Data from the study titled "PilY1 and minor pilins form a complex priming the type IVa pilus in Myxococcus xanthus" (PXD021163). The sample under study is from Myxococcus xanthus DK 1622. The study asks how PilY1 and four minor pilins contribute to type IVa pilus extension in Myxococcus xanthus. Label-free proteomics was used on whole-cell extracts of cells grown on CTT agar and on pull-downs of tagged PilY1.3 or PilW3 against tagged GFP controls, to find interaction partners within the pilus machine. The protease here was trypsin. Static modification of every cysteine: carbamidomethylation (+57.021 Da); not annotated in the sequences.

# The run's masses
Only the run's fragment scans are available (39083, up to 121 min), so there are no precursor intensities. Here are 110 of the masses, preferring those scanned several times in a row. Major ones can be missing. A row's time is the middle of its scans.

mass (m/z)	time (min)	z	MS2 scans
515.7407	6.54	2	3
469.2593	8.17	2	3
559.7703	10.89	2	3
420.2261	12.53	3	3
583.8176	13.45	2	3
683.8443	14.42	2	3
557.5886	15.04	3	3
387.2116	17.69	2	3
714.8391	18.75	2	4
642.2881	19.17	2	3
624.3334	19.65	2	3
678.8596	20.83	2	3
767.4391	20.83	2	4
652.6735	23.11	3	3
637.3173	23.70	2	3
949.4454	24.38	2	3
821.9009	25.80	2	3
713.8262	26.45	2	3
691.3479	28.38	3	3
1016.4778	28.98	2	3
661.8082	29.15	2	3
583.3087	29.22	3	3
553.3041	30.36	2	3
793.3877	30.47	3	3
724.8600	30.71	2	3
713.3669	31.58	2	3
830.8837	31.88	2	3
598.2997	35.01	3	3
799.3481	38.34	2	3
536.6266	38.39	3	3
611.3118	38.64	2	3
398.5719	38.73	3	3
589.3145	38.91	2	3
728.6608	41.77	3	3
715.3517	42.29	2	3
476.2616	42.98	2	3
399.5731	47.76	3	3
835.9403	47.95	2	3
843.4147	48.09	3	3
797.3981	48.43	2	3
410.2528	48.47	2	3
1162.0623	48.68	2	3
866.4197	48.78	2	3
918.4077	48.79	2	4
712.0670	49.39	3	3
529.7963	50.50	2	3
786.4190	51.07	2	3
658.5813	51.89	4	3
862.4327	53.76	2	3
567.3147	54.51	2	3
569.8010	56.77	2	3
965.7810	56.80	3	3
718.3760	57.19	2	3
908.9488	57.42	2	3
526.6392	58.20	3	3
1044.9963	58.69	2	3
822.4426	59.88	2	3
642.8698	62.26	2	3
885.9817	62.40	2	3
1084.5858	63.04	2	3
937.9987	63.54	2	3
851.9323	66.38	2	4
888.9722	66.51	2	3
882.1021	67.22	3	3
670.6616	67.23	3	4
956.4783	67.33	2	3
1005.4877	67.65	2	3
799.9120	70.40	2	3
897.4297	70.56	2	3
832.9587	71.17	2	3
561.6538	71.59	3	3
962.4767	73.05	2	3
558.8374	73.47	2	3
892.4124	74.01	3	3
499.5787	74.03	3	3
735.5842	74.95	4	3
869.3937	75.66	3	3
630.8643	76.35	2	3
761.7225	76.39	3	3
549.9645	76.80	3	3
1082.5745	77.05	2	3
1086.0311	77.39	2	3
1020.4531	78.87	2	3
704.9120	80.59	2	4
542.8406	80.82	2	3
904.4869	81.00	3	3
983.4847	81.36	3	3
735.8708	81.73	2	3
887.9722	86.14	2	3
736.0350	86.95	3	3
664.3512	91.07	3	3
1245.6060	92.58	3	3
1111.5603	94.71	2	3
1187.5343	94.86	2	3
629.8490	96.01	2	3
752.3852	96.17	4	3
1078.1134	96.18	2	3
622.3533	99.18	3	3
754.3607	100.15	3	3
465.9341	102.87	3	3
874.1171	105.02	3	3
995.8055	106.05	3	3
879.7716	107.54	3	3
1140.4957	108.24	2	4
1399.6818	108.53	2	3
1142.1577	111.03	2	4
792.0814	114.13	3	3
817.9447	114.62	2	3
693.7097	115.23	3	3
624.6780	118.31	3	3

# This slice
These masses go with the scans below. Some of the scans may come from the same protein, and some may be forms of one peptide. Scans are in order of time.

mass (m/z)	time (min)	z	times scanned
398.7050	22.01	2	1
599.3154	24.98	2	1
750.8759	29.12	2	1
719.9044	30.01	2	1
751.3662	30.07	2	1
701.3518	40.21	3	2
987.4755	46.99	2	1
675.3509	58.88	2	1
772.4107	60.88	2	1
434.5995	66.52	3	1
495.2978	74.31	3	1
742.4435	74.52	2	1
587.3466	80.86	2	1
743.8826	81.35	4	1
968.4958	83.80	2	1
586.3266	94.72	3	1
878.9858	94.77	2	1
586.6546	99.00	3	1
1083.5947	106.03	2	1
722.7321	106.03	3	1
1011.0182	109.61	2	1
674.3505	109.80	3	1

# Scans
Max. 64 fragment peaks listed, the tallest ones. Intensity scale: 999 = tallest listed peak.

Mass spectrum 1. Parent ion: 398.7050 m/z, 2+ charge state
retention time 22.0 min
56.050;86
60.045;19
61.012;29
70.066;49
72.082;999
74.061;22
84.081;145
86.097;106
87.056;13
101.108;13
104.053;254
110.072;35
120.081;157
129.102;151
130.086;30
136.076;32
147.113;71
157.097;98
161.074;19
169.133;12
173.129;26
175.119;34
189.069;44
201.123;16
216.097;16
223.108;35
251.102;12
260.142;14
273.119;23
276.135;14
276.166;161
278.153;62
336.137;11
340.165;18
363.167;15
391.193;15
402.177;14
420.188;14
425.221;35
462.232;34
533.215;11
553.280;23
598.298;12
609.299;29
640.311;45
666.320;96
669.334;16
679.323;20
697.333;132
Candidate sequences:
1. VGSGAFMK	0.99
Ions assigned: imm(V) at 72.082, imm(M) at 104.053, imm(F) at 120.081, a2 at 129.102, imm(K-NH3) at 84.081, y7 at 697.333, b2 at 157.097, y1 at 147.113, y2 at 278.153, y6 at 640.311, y3 at 425.221, y1-NH3 at 130.086, y5 at 553.280, GSGA internal at 273.119, y7-H2O at 679.323, imm(S) at 60.045, y7-H2O^2 at 340.165, SGA internal at 216.097, SGAF internal at 363.167, y2-H2O at 260.142, GAF internal at 276.135, imm(K) at 101.108
Likely also present: MGFADTR [z=2] - y1 at 175.119, b2 at 189.069, y2 at 276.166, b3 at 336.137, y3 at 391.193, y4 at 462.232, y5 at 609.299, y6 at 666.320

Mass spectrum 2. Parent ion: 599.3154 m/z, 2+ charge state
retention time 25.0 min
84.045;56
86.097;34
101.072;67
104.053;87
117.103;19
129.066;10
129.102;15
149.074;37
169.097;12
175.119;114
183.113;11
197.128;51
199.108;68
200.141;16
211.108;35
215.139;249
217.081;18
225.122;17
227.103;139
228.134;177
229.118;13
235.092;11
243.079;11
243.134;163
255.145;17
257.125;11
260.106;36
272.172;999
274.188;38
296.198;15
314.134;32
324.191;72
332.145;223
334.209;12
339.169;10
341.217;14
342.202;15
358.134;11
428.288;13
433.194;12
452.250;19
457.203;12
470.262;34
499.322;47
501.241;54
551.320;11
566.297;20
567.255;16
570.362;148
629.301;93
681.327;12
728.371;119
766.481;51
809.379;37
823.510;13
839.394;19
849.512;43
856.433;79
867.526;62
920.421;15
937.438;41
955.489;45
Candidate sequences:
1. EIVQVQGGDPR	0.99
Ions assigned: y2 at 272.172, a2 at 215.139, VQ internal at 228.134, b2 at 243.134, y7 at 728.371, y1 at 175.119, y6 at 629.301, y8 at 856.433, b3-H2O at 324.191, imm(Q) at 101.072, imm(E-H2O) at 84.045, y5 at 501.241, y9 at 955.489, b4 at 470.262, imm(L/I) at 86.097, y8-NH3 at 839.394, b4-H2O at 452.250, y2-NH3 at 255.145, b2-H2O at 225.122, VQ-CO internal at 200.141, b3 at 342.202, IVQ internal at 341.217, b5-H2O at 551.320, QGGD internal at 358.134

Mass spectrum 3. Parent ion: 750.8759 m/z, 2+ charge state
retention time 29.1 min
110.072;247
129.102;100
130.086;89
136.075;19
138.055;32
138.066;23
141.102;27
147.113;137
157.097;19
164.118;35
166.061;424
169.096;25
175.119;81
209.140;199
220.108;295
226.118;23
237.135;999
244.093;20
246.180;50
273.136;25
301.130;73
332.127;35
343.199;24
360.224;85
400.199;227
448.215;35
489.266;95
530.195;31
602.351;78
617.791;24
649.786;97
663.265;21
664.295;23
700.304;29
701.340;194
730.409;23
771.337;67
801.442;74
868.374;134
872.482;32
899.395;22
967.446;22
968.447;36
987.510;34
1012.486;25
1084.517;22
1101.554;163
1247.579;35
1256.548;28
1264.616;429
Candidate sequences:
1. VHYNDAAQLENVK	0.99
Ions assigned: b2 at 237.135, y11 at 1264.616, imm(H) at 110.072, b3 at 400.199, a2 at 209.140, y12^2 at 701.340, y10 at 1101.554, y1 at 147.113, y1-H2O at 129.102, y4 at 489.266, y1-NH3 at 130.086, y3 at 360.224, y5 at 602.351, y7 at 801.442, HY internal at 301.130, b7 at 771.337, y2 at 246.180, y11-NH3 at 1247.579, y9 at 987.510, y8 at 872.482, HYND internal at 530.195, b6 at 700.304, HY-CO internal at 273.136, b9 at 1012.486, y3-NH3 at 343.199, y6 at 730.409, y10-NH3 at 1084.517, b8 at 899.395, EN internal at 244.093, imm(Y) at 136.075

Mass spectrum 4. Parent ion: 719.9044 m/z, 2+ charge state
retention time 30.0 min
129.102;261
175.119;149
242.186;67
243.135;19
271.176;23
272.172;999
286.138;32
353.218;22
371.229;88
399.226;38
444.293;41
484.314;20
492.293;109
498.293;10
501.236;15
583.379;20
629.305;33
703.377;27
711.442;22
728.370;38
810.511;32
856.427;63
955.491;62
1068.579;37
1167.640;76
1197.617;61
Against scan 2, the neutral mass is about 241.18 Da heavier. Shared peaks include scan 2's y1, y2, y5, y6, y7, y8 and y9. Shifted by that mass: scan 2's b2 to 484.314 (b4 here), b3 to 583.379 (b5 here), b4 to 711.442 (b6 here).
Candidate sequences:
1. LKEIVQVQGGDPR	0.99
Ions assigned: y2 at 272.172, y1 at 175.119, b3 at 371.229, b11 at 1167.640, b2 at 242.186, y8 at 856.427, y9 at 955.491, y11 at 1197.617, y7 at 728.370, y10 at 1068.579, y6 at 629.305, b7 at 810.511, b3-H2O at 353.218, b6 at 711.442, b5 at 583.379, b4 at 484.314, EI internal at 243.135, y5 at 501.236, b9^2 at 498.293

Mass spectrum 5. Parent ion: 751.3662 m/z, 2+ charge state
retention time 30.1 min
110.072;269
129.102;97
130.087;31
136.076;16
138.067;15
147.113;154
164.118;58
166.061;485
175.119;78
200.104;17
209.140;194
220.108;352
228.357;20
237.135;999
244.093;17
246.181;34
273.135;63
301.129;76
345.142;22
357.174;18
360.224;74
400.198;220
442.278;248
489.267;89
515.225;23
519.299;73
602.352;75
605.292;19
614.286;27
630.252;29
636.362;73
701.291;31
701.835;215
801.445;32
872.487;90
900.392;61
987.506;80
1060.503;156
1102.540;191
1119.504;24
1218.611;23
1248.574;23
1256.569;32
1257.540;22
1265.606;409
Relative to scan 3, this peptide measures about 0.98 Da heavier. Shared peaks include scan 3's y1, y2, y3, y4, y5, y7, y8 and y9. Shifted by that mass, divided by the ion's charge: that scan's b6 to 701.291, b8 to 900.392, y10 to 1102.540, y11 to 1265.606, y12^2 to 701.835.
Candidate sequences:
1. VHYN(deam)DAAQLENVK	0.99
Ions assigned: b2 at 237.135, y11 at 1265.606, imm(H) at 110.072, b3 at 400.198, y12^2 at 701.835, a2 at 209.140, y10 at 1102.540, y1 at 147.113, y1-H2O at 129.102, y8 at 872.487, y4 at 489.267, y9 at 987.506, HY internal at 301.129, y5 at 602.352, y3 at 360.224, HY-CO internal at 273.135, b8 at 900.392, y2 at 246.181, y7 at 801.445, y1-NH3 at 130.087, b6 at 701.291, b5 at 630.252, b4 at 515.225, y11-NH3 at 1248.574, EN internal at 244.093, AQ internal at 200.104, imm(Y) at 136.076

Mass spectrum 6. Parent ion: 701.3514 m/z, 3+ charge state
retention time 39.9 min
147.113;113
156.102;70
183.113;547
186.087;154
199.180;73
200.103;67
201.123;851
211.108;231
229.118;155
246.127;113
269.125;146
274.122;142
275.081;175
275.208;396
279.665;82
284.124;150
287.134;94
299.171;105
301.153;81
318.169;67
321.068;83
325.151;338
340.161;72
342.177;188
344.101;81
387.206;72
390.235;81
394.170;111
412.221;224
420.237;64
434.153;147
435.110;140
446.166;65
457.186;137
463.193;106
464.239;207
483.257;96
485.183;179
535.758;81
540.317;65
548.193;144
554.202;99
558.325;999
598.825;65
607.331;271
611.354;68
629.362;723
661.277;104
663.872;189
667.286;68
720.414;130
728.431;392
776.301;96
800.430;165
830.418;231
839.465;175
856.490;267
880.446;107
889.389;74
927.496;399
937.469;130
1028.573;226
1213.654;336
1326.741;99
Candidate sequences:
1. EVNCCLIGQTAQVAPADKK	0.99
Ions assigned: y5 at 558.325, a2 at 201.123, y6 at 629.362, y2 at 275.208, y7 at 728.431, b3-H2O at 325.151, y12 at 1213.654, y12^2 at 607.331, y8 at 856.490, b2-H2O at 211.108, y10 at 1028.573, PADK internal at 412.221, y13^2 at 663.872, b4-H2O at 485.183, NC internal at 275.081, y8-NH3 at 839.465, y15^2 at 800.430, b2 at 229.118, GQ internal at 186.087, PAD internal at 284.124, CCL internal at 434.153, GQT-H2O internal at 269.125, NCCL internal at 548.193, CL internal at 274.122, NCC internal at 435.110, y17^2 at 937.469, y14^2 at 720.414, y1 at 147.113, CL-CO internal at 246.127, y16^2 at 880.446, IGQ internal at 299.171, y13 at 1326.741, b6 at 776.301, GQT internal at 287.134, CC internal at 321.068, y5^2 at 279.665, y3 at 390.235, QTA internal at 301.153, b7 at 889.389, CLI internal at 387.206, y6-H2O at 611.354, AQ internal at 200.103, y5-H2O at 540.317, y8-NH3^2 at 420.237

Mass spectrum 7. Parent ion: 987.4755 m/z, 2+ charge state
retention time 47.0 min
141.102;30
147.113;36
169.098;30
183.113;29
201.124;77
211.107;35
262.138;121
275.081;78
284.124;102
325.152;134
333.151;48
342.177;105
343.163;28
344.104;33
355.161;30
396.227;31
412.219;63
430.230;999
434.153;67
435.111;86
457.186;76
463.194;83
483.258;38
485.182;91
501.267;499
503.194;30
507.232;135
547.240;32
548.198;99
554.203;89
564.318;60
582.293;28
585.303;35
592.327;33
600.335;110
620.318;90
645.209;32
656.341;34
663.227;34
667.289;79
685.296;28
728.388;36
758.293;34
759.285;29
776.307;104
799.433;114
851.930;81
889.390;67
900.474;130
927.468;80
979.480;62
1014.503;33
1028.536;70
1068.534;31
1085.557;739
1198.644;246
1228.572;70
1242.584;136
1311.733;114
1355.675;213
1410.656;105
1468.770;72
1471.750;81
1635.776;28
Against scan 6, the neutral mass is about 128.10 Da lighter. Recurring here: scan 6's b6, b7 and y1. Moved by the same mass: scan 6's y3 to 262.138 (y2 here), y5 to 430.230 (y4 here), y6 to 501.267 (y5 here), y7 to 600.335 (y6 here), y8 to 728.388 (y7 here).
Candidate sequences:
1. EVNCCLIGQTAQVAPADK	0.99
Ions assigned: y4 at 430.230, y11 at 1085.557, y5 at 501.267, y12 at 1198.644, b3-H2O at 325.152, y9 at 900.474, y2 at 262.138, y8 at 799.433, y13 at 1311.733, y6 at 600.335, b6 at 776.307, PAD internal at 284.124, NCCL internal at 548.198, b4-H2O at 485.182, NCC internal at 435.111, y14 at 1471.750, NC internal at 275.081, a2 at 201.124, y10 at 1028.536, CCL internal at 434.153, b7 at 889.390, y4-H2O at 412.219, y5-H2O at 483.258, y7 at 728.388, y1 at 147.113, b2-H2O at 211.107, b5 at 663.227, b6-H2O at 758.293, CCLI internal at 547.240, b5-H2O at 645.209, y11-NH3 at 1068.534, QVAP internal at 396.227, b4 at 503.194, AP internal at 169.098, AP-CO internal at 141.102, APAD internal at 355.161, b6-NH3 at 759.285, b3 at 343.163
Likely also present: ASNPHILNNSPPLNMEAR [z=2] - b5 at 507.232, b6 at 620.318, y8 at 927.468, y9 at 1014.503, y11 at 1242.584, y12 at 1355.675

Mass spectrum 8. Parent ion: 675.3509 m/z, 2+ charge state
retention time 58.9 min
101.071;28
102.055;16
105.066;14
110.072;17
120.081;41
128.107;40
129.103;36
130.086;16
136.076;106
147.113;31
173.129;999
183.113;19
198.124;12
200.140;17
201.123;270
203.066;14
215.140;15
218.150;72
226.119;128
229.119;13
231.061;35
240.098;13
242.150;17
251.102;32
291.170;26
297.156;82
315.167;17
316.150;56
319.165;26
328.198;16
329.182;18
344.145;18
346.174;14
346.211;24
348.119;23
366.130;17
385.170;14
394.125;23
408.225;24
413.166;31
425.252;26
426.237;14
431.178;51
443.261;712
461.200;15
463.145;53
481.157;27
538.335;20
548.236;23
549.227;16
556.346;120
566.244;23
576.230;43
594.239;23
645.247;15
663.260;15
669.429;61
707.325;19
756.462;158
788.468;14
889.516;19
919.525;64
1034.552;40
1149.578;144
Candidate sequences:
1. SIDDYSLLPQAK	0.99
Ions assigned: a2 at 173.129, y4 at 443.261, b2 at 201.123, y7 at 756.462, y10 at 1149.578, PQ internal at 226.119, y5 at 556.346, imm(Y) at 136.076, PQA internal at 297.156, y2 at 218.150, y8 at 919.525, y6 at 669.429, b3 at 316.150, b4 at 431.178, b5-H2O at 576.230, y9 at 1034.552, y1-H2O at 129.103, DD internal at 231.061, YS internal at 251.102, b4-H2O at 413.166, y1 at 147.113, imm(Q) at 101.071, DDYS internal at 481.157, y4-H2O at 425.252, y3 at 346.211, a5 at 566.244, b5 at 594.239, DDY internal at 394.125, DYS-H2O internal at 348.119, b2-H2O at 183.113, IDD internal at 344.145, y3-NH3 at 329.182, y2-H2O at 200.140, DYS internal at 366.130, y1-NH3 at 130.086, y3-H2O at 328.198, b6-H2O at 663.260, y4-NH3 at 426.237, DD-CO internal at 203.066, ID internal at 229.119, PQ-CO internal at 198.124

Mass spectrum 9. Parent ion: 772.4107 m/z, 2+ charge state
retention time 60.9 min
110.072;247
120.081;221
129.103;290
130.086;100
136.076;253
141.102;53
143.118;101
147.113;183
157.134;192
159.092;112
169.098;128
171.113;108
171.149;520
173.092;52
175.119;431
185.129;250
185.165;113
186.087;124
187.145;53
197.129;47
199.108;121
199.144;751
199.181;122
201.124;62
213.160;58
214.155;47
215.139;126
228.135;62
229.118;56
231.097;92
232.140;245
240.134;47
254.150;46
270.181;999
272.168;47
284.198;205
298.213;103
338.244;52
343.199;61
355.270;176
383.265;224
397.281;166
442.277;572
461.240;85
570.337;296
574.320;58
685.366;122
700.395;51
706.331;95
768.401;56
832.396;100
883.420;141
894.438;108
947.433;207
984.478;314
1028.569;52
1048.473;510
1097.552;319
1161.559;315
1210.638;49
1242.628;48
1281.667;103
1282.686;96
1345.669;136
Candidate sequences:
1. VVALLTDM(ox)DQPLGR	0.99
Ions assigned: b3 at 270.181, b2 at 199.144, y4 at 442.277, a2 at 171.149, y9 at 1048.473, y1 at 175.119, y10-CH4SO at 1097.552, y10 at 1161.559, y9-CH4SO at 984.478, y5 at 570.337, AL internal at 185.129, y2 at 232.140, b4 at 383.265, y8 at 947.433, VAL internal at 284.198, AL-CO internal at 157.134, a4 at 355.270, VALL internal at 397.281, y12 at 1345.669, LT internal at 215.139, y6 at 685.366, VA internal at 171.113, ALL internal at 298.213, VA-CO internal at 143.118, y7 at 832.396, y7-CH4SO at 768.401, LT-CO internal at 187.145, y11-CH4SO at 1210.638, LT-H2O internal at 197.129

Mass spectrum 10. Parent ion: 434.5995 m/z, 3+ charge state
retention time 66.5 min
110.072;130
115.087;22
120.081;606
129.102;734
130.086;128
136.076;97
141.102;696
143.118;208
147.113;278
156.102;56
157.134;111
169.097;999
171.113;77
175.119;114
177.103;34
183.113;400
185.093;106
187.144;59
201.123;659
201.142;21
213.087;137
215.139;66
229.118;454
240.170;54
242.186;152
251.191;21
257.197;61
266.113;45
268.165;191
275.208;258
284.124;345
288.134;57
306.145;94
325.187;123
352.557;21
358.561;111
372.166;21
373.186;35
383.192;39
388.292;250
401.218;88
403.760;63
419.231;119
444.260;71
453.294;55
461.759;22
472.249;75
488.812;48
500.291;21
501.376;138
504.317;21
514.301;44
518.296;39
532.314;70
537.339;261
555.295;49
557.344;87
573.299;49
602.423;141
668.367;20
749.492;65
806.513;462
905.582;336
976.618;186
Candidate sequences:
1. IDPAVGFTLLKK	0.99
Ions assigned: PA internal at 169.097, y1-H2O at 129.102, PA-CO internal at 141.102, a2 at 201.123, imm(F) at 120.081, y7 at 806.513, b2 at 229.118, DPA internal at 284.124, y8 at 905.582, y1 at 147.113, y10^2 at 537.339, y2 at 275.208, y3 at 388.292, AV-CO internal at 143.118, PAV internal at 268.165, y9 at 976.618, LK internal at 242.186, y5 at 602.423, y4 at 501.376, DP internal at 213.087, y1-NH3 at 130.086, PAVG internal at 325.187, GFTL internal at 419.231, y10^3 at 358.561, DP-CO internal at 185.093, GFT internal at 306.145, AV internal at 171.113, TL internal at 215.139, y6 at 749.492, y7^2 at 403.760, y2-H2O at 257.197, TL-CO internal at 187.144, GFT-H2O internal at 288.134, y8^2 at 453.294, PAVGFT internal at 573.299, y9^2 at 488.812, DPAV internal at 383.192, y4^2 at 251.191

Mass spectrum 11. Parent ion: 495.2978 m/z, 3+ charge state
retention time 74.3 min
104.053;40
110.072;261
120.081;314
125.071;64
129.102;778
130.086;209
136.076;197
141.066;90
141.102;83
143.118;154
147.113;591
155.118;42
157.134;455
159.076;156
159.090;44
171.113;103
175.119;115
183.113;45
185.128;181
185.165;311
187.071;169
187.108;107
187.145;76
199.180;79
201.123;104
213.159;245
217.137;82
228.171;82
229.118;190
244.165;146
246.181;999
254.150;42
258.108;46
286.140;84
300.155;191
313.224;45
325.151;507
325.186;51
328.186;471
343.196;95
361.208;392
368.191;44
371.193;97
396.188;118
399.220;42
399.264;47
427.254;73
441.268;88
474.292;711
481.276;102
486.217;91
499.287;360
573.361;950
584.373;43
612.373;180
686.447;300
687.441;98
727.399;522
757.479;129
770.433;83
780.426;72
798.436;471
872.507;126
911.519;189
Candidate sequences:
1. KLAEGIDALVLDVK	0.99
Ions assigned: y2 at 246.181, y5 at 573.361, y1-H2O at 129.102, y4 at 474.292, y1 at 147.113, b7 at 727.399, VLD internal at 328.186, b8 at 798.436, LA-CO internal at 157.134, y3 at 361.208, b5 at 499.287, LV-CO internal at 185.165, y6 at 686.447, LV internal at 213.159, y1-NH3 at 130.086, EGI internal at 300.155, ID internal at 229.118, b9 at 911.519, LA internal at 185.128, b6 at 612.373, EG internal at 187.071, EG-CO internal at 159.076, GI-CO internal at 143.118, y7 at 757.479, y8 at 872.507, ID-CO internal at 201.123, GI internal at 171.113, b5-H2O at 481.276, LAEG internal at 371.193, y3-H2O at 343.196, LVLD internal at 441.268, GID internal at 286.140, y2-H2O at 228.171, VLDV internal at 427.254, b8-H2O at 780.426, AEG internal at 258.108, b3 at 313.224, a6 at 584.373

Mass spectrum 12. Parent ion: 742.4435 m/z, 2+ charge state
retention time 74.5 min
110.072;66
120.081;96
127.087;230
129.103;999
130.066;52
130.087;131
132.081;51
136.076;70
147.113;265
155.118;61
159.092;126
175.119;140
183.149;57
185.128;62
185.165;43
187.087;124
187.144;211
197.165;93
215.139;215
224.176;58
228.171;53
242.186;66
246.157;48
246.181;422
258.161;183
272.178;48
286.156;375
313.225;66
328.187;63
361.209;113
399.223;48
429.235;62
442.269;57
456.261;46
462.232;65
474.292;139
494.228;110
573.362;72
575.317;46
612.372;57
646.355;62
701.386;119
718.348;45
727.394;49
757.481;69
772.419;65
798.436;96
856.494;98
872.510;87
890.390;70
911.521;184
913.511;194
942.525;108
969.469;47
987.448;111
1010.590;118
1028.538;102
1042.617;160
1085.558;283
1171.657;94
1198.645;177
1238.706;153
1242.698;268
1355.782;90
The same neutral mass as scan 11, at another charge and at about the same time. Shared peaks include that scan's b9, y1, y2, y3, y4, y5, y7 and y8.
Candidate sequences:
1. KLAEGIDALVLDVK	0.99
Ions assigned: y1-H2O at 129.103, y2 at 246.181, y12 at 1242.698, y1 at 147.113, b9 at 911.521, y10 at 1042.617, b12 at 1238.706, y4 at 474.292, y1-NH3 at 130.087, b10 at 1010.590, y3 at 361.209, b8 at 798.436, y11 at 1171.657, y13 at 1355.782, y8 at 872.510, y5 at 573.362, y7 at 757.481, b3 at 313.225, b2 at 242.186, VLD internal at 328.187, b2-H2O at 224.176, b4 at 442.269, b6 at 612.372, y2-H2O at 228.171, b7 at 727.394, DALV internal at 399.223, b9^2 at 456.261

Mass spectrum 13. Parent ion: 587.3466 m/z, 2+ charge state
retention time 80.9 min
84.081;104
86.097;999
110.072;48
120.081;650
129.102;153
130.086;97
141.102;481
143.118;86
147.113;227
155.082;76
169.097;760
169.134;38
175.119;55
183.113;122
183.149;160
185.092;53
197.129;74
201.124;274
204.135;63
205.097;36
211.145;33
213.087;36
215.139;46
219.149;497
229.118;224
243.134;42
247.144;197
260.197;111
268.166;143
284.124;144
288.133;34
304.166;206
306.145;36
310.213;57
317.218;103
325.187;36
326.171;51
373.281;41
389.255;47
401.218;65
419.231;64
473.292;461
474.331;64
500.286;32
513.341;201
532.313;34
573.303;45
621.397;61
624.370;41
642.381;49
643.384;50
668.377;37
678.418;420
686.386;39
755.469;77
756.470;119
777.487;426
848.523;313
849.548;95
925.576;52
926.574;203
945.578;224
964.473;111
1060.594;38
Against scan 10, the neutral mass is about 128.10 Da lighter. Recurring here: that scan's b2 and y1. Shifted by that mass: that scan's y3 to 260.197 (y2 here), y4 to 373.281 (y3 here), y5 to 474.331 (y4 here), y6 to 621.397 (y5 here), y7 to 678.418 (y6 here).
Candidate sequences:
1. IDPAVGFTLLK	0.99
Ions assigned: imm(L/I) at 86.097, PA internal at 169.097, imm(F) at 120.081, PA-CO internal at 141.102, y9^2 at 473.292, y7 at 777.487, y6 at 678.418, y8 at 848.523, a2 at 201.124, y1 at 147.113, b2 at 229.118, y9 at 945.578, y1-H2O at 129.102, DPA internal at 284.124, PAV internal at 268.166, y2 at 260.197, imm(K-NH3) at 84.081, y1-NH3 at 130.086, TL-H2O internal at 197.129, GFTL internal at 419.231, y4 at 474.331, y5 at 621.397, DP-CO internal at 185.092, b3 at 326.171, TL internal at 215.139, PAVGFT internal at 573.303, y3 at 373.281, y10 at 1060.594, DP internal at 213.087, GFT internal at 306.145, PAVG internal at 325.187, GF internal at 205.097, GFT-H2O internal at 288.133
Likely also present: VFGIIEPVLGK [z=2] - y2 at 204.135, b2 at 247.144, b3 at 304.166, y3 at 317.218, y5 at 513.341, y6 at 642.381, y7 at 755.469, y9 at 925.576

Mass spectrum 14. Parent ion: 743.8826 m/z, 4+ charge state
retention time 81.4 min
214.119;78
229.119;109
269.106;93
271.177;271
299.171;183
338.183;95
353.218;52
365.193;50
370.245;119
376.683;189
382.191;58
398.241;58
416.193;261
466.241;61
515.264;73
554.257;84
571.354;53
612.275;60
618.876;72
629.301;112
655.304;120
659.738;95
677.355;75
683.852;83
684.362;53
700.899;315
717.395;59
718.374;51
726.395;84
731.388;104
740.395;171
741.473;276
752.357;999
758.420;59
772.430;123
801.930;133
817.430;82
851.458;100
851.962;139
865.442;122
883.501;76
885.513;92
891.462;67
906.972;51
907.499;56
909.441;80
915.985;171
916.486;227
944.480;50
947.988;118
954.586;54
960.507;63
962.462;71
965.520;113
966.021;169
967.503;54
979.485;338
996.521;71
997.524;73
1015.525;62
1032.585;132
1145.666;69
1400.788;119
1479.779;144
Candidate sequences:
1. GLGHTGGTLDKLESIPGFNVNLPTSEYR	0.90
Ions assigned: y6 at 752.357, y8 at 979.485, PGFN internal at 416.193, y6^2 at 376.683, b15^2 at 740.395, b15 at 1479.779, y7 at 865.442, y5 at 655.304, b19^2 at 947.988, PGFNVN internal at 629.301, b15-H2O^2 at 731.388, y2 at 338.183, y4 at 554.257, b14^2 at 683.852, b17^2 at 817.430, b10 at 909.441, PGFNV internal at 515.264, b20^2 at 997.524, y8-NH3 at 962.462, b5 at 466.241, b4 at 365.193

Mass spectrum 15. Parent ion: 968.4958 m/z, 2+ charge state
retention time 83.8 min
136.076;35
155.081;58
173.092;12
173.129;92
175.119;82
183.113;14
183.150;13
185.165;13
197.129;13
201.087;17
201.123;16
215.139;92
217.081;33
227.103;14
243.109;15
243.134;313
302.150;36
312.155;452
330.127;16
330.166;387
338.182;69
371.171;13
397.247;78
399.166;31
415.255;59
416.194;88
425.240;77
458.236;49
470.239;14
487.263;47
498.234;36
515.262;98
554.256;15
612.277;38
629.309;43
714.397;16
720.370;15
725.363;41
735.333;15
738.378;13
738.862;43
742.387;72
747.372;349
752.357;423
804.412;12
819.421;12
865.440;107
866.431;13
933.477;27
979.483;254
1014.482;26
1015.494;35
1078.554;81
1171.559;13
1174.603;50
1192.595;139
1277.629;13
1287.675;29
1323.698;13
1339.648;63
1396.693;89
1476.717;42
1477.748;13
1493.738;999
Compared with scan 14, this peptide measures about 1036.52 Da lighter. Shared peaks include scan 14's y2, y4, y6, y7 and y8.
Candidate sequences:
1. LESIPGFNVNLPTSEYR	0.99
Ions assigned: y13 at 1493.738, b3-H2O at 312.155, y6 at 752.357, b3 at 330.166, y13^2 at 747.372, b2 at 243.134, y8 at 979.483, y10 at 1192.595, y7 at 865.440, PGFNV internal at 515.262, a2 at 215.139, SI-CO internal at 173.129, y12 at 1396.693, PGFN internal at 416.194, y1 at 175.119, y9 at 1078.554, b4-H2O at 425.240, y2 at 338.182, PG internal at 155.081, y13-NH3^2 at 738.862, PGFNVN internal at 629.309, y13-NH3 at 1476.717, PGF internal at 302.150, imm(Y) at 136.076, ES internal at 217.081, SI internal at 201.123, y4 at 554.256, y6-NH3 at 735.333, SI-H2O internal at 183.113

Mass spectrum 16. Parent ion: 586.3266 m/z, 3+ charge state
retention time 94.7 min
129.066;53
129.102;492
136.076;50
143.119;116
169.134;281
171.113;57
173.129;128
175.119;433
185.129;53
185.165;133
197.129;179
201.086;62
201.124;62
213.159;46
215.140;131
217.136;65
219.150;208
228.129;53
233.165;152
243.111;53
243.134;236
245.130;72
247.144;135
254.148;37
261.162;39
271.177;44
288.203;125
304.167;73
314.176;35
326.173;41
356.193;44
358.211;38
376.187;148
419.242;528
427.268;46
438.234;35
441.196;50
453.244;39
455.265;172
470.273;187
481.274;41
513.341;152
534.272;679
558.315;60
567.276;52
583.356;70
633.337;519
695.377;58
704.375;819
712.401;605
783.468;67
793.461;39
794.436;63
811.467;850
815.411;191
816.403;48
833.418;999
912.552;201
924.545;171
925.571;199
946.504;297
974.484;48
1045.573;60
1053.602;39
Candidate sequences:
1. KVGNALEVIEAVDMLR	0.99
Ions assigned: y7 at 833.418, b8 at 811.467, y6 at 704.375, y4 at 534.272, b7 at 712.401, y3 at 419.242, y5 at 633.337, y1 at 175.119, y8 at 946.504, LE internal at 243.134, y7-H2O at 815.411, b5 at 470.273, b9 at 924.545, VI-CO internal at 185.165, LE-CO internal at 215.140, y2 at 288.203, AV-CO internal at 143.119, ML internal at 245.130, b6 at 583.356, a8 at 783.468, ML-CO internal at 217.136, b8-NH3 at 794.436, EA internal at 201.086, y9 at 1045.573, b7-NH3 at 695.377, AV internal at 171.113, AL internal at 185.129, GNA internal at 243.111, VI internal at 213.159, GNAL internal at 356.193, y2-NH3 at 271.177, b5-NH3 at 453.244, b8-H2O at 793.461, b10 at 1053.602

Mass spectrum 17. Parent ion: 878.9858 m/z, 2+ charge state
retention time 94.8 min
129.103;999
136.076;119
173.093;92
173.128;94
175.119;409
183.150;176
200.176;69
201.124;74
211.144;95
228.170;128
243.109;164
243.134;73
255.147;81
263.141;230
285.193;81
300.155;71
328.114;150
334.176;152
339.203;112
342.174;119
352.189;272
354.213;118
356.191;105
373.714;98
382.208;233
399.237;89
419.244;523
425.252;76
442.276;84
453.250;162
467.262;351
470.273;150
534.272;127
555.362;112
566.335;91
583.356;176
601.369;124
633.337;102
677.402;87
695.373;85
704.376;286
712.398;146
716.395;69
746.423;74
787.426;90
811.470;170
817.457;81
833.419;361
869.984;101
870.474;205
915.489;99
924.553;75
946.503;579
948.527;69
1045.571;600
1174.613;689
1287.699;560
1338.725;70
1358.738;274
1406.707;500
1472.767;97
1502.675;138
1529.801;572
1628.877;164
Same neutral mass as scan 16, at another charge and at about the same time. Shared peaks include scan 16's y1, y3, y4, y5, y6, y7, y8 and y9.
Candidate sequences:
1. KVGNALEVIEAVDMLR	0.99
Ions assigned: y10 at 1174.613, y9 at 1045.571, y8 at 946.503, y14 at 1529.801, y11 at 1287.699, y3 at 419.244, y1 at 175.119, y7 at 833.419, y6 at 704.376, y12 at 1358.738, b4-NH3 at 382.208, prec-NH3^2 at 870.474, b6 at 583.356, b8 at 811.470, GNA internal at 243.109, y15 at 1628.877, b5-NH3 at 453.250, b5 at 470.273, b7 at 712.398, b2 at 228.170, y4 at 534.272, a6 at 555.362, GNAL internal at 356.191, y5 at 633.337, prec-H2O^2 at 869.984, y13 at 1472.767, b2-NH3 at 211.144, b6-NH3 at 566.335, b4 at 399.237, b7-NH3 at 695.373, a5 at 442.276, b3 at 285.193, b9 at 924.553, LE internal at 243.134, EAV internal at 300.155, b13 at 1338.725, a2 at 200.176

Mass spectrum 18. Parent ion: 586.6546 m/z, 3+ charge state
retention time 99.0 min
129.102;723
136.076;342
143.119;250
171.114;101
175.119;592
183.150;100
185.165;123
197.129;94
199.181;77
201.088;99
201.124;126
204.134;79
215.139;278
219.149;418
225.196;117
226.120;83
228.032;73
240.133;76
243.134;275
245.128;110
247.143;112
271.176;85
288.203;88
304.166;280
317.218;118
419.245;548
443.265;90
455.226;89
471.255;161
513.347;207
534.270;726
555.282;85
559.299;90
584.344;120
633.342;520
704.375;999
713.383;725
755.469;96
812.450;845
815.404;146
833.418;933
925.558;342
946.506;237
Compared with scan 16, the neutral mass is about 0.98 Da heavier. The peaks in common include that scan's y1, y2, y3, y4, y5, y6, y7 and y8. Shifted by that mass: that scan's b5 to 471.255, b6 to 584.344, b7 to 713.383, b8 to 812.450.
Candidate sequences:
1. KVGN(deam)ALEVIEAVDMLR	0.95
Ions assigned: y6 at 704.375, y7 at 833.418, b8 at 812.450, y4 at 534.270, b7 at 713.383, y1 at 175.119, y3 at 419.245, y5 at 633.342, LE-CO internal at 215.139, LE internal at 243.134, AV-CO internal at 143.119, y8 at 946.506, b5 at 471.255, y7-H2O at 815.404, b6 at 584.344, AV internal at 171.114, EA internal at 201.088, y2 at 288.203, y2-NH3 at 271.176

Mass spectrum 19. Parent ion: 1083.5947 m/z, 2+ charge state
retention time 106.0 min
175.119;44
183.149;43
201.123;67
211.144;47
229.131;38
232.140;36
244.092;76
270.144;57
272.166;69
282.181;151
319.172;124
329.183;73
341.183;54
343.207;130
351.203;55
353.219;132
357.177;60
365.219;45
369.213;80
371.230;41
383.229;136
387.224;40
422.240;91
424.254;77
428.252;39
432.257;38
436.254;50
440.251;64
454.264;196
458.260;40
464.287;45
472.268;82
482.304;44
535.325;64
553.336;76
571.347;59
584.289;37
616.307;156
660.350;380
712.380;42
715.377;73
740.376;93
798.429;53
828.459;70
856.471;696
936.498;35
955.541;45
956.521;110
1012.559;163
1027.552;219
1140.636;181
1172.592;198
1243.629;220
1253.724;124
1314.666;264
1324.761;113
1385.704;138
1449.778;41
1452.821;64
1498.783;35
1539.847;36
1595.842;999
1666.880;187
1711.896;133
Candidate sequences:
1. VSLSLAPLAAACGVPVPMISGR	0.99
Ions assigned: y16 at 1595.842, y8 at 856.471, y6 at 660.350, y13 at 1314.666, y12 at 1243.629, y11 at 1172.592, y17 at 1666.880, y10 at 1012.559, b3-H2O at 282.181, y14 at 1385.704, APLA internal at 353.219, y3 at 319.172, b4-H2O at 369.213, PLAAA internal at 424.254, b6-H2O at 553.336, SL internal at 201.123, b6 at 571.347, y16^2 at 798.429, PL internal at 211.144, y9 at 955.541, y1 at 175.119, PL-CO internal at 183.149, b4 at 387.224, y4 at 432.257, PLAAAC internal at 584.289, y2 at 232.140, y15 at 1498.783
Likely also present: GEGLVDGSQALLAQLVSADAPR [z=2] - b3 at 244.092, y3 at 343.207, b4 at 357.177, y6 at 616.307, y7 at 715.377, y8 at 828.459, y9 at 956.521, y10 at 1027.552, y11 at 1140.636, y12 at 1253.724, y13 at 1324.761, y14 at 1452.821, y15 at 1539.847, y17 at 1711.896

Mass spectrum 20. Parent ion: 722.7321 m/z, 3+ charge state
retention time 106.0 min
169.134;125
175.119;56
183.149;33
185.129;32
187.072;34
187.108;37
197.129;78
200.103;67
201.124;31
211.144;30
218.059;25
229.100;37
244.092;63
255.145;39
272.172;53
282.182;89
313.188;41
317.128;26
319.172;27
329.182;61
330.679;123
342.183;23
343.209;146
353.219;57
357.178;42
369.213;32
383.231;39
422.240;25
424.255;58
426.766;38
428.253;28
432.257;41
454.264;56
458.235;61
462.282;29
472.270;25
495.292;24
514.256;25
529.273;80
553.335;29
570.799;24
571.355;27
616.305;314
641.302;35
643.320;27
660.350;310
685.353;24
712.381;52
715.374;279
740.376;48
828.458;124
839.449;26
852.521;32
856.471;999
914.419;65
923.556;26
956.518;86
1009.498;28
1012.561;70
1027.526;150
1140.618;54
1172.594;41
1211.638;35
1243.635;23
Same neutral mass as scan 19, at another charge and at about the same time. Shared peaks include that scan's y1, y3, y4, y6, y8, y10, y11 and y12.
Candidate sequences:
1. VSLSLAPLAAACGVPVPMISGR	0.99
Ions assigned: y8 at 856.471, y6 at 660.350, VP-CO internal at 169.134, y6^2 at 330.679, b3-H2O at 282.182, VP internal at 197.129, y10 at 1012.561, PLAAA internal at 424.255, APLA internal at 353.219, y1 at 175.119, y11 at 1172.594, y4 at 432.257, PM internal at 229.100, b2 at 187.108, b13 at 1211.638, PL-CO internal at 183.149, b9 at 852.521, LA internal at 185.129, b4-H2O at 369.213, SL internal at 201.124, PL internal at 211.144, b6-H2O at 553.335, y3 at 319.172, y6-NH3 at 643.320, y8-NH3 at 839.449, CGV internal at 317.128, b10 at 923.556, CG internal at 218.059, y12 at 1243.635, PMI internal at 342.183
Likely also present: GEGLVDGSQALLAQLVSADAPR [z=3] - b2 at 187.072, b3 at 244.092, y2 at 272.172, y3 at 343.209, b4 at 357.178, y4 at 458.235, y5 at 529.273, y6 at 616.305, y7 at 715.374, y8 at 828.458, b10 at 914.419, y9 at 956.518

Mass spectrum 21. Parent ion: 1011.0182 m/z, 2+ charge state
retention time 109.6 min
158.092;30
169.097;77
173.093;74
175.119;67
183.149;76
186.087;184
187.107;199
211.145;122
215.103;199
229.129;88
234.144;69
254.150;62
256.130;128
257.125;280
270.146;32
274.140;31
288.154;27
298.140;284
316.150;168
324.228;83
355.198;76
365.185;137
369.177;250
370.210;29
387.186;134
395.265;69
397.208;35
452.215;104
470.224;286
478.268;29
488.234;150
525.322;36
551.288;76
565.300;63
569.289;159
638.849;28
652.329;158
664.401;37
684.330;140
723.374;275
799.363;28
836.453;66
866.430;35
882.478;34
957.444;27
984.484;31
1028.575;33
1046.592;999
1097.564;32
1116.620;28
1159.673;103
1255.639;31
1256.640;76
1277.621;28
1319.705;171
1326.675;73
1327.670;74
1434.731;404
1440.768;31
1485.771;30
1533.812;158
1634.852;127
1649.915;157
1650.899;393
Candidate sequences:
1. DVTATVDCIPLIASSIMSK	0.99
Ions assigned: y10 at 1046.592, y13 at 1434.731, b5-H2O at 470.224, b3-H2O at 298.140, y7 at 723.374, b4-H2O at 369.177, b2 at 215.103, a2 at 187.107, y12 at 1319.705, b3 at 316.150, b6-H2O at 569.289, y14 at 1533.812, y6 at 652.329, b5 at 488.234, y3 at 365.185, b4 at 387.186, TAT-H2O internal at 256.130, y15 at 1634.852, IP internal at 211.145, y11 at 1159.673, IPL internal at 324.228, IP-CO internal at 183.149, TA internal at 173.093, y2 at 234.144, PLIA internal at 395.265, y8 at 836.453, y5 at 565.300, y10-H2O at 1028.575, TAT internal at 274.140, y4 at 478.268, a3 at 288.154

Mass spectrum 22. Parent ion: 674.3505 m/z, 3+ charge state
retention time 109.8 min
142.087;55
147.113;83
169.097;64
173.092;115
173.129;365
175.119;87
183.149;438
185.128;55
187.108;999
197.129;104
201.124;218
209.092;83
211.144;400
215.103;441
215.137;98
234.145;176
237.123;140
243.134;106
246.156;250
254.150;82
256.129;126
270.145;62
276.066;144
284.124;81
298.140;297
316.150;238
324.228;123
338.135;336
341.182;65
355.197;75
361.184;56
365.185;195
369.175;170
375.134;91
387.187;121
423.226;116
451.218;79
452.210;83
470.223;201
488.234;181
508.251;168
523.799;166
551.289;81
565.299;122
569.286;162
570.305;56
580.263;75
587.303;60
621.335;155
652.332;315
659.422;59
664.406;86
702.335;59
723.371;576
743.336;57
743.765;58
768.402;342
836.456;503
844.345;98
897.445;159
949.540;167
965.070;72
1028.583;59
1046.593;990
Same neutral mass as scan 21, in a different charge state and at about the same time. Shared peaks include scan 21's b5, y2, y3, y5, y6, y7, y8 and y10.
Candidate sequences:
1. DVTATVDCIPLIASSIMSK	0.99
Ions assigned: a2 at 187.108, y10 at 1046.593, y7 at 723.371, y8 at 836.456, b2 at 215.103, IP-CO internal at 183.149, IP internal at 211.144, VT-CO internal at 173.129, y6 at 652.332, b3-H2O at 298.140, b3 at 316.150, VT internal at 201.124, b5-H2O at 470.223, y3 at 365.185, b5 at 488.234, y2 at 234.145, b4-H2O at 369.175, y9 at 949.540, y10^2 at 523.799, DC internal at 276.066, IPL internal at 324.228, y5 at 565.299, b4 at 387.187, TA internal at 173.092, b8-H2O at 844.345, VDC internal at 375.134, y1 at 147.113, b6 at 587.303, y10-H2O at 1028.583, b7 at 702.335, IA internal at 185.128

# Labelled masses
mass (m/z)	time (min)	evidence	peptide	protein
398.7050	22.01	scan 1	VGSGAFMK	pdp
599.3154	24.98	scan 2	EIVQVQGGDPR	pdp
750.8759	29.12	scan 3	VHYNDAAQLENVK	pdp
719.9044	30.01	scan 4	LKEIVQVQGGDPR	pdp
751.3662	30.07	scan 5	VHYN(deam)DAAQLENVK	pdp
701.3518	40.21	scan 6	EVNCCLIGQTAQVAPADKK	pdp
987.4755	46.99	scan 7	EVNCCLIGQTAQVAPADK	pdp
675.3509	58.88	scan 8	SIDDYSLLPQAK	pdp
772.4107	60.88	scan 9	VVALLTDM(ox)DQPLGR	pdp
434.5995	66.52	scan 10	IDPAVGFTLLKK	pdp
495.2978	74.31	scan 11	KLAEGIDALVLDVK	pdp
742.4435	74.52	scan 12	KLAEGIDALVLDVK	pdp
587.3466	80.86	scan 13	IDPAVGFTLLK	pdp
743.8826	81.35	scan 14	GLGHTGGTLDKLESIPGFNVNLPTSEYR	pdp
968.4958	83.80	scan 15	LESIPGFNVNLPTSEYR	pdp
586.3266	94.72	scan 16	KVGNALEVIEAVDMLR	pdp
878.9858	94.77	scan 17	KVGNALEVIEAVDMLR	pdp
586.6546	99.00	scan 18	KVGN(deam)ALEVIEAVDMLR	pdp
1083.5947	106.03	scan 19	VSLSLAPLAAACGVPVPMISGR	pdp
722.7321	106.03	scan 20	VSLSLAPLAAACGVPVPMISGR	pdp
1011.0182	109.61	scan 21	DVTATVDCIPLIASSIMSK	pdp
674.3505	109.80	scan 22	DVTATVDCIPLIASSIMSK	pdp

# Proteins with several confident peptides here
- Scans 1, 2, 3, 4, 5, 6, 7, 8, 9, 10, 11, 12, 13, 14, 15, 16, 17, 18, 19, 20, 21 and 22: 16 peptides of thymidine phosphorylase (pdp, Q1D0H5). These scans cover residues 91-140, 145-163, 169-209, 232-261, 309-333, 372-383 and 397-409 of its 434 residues.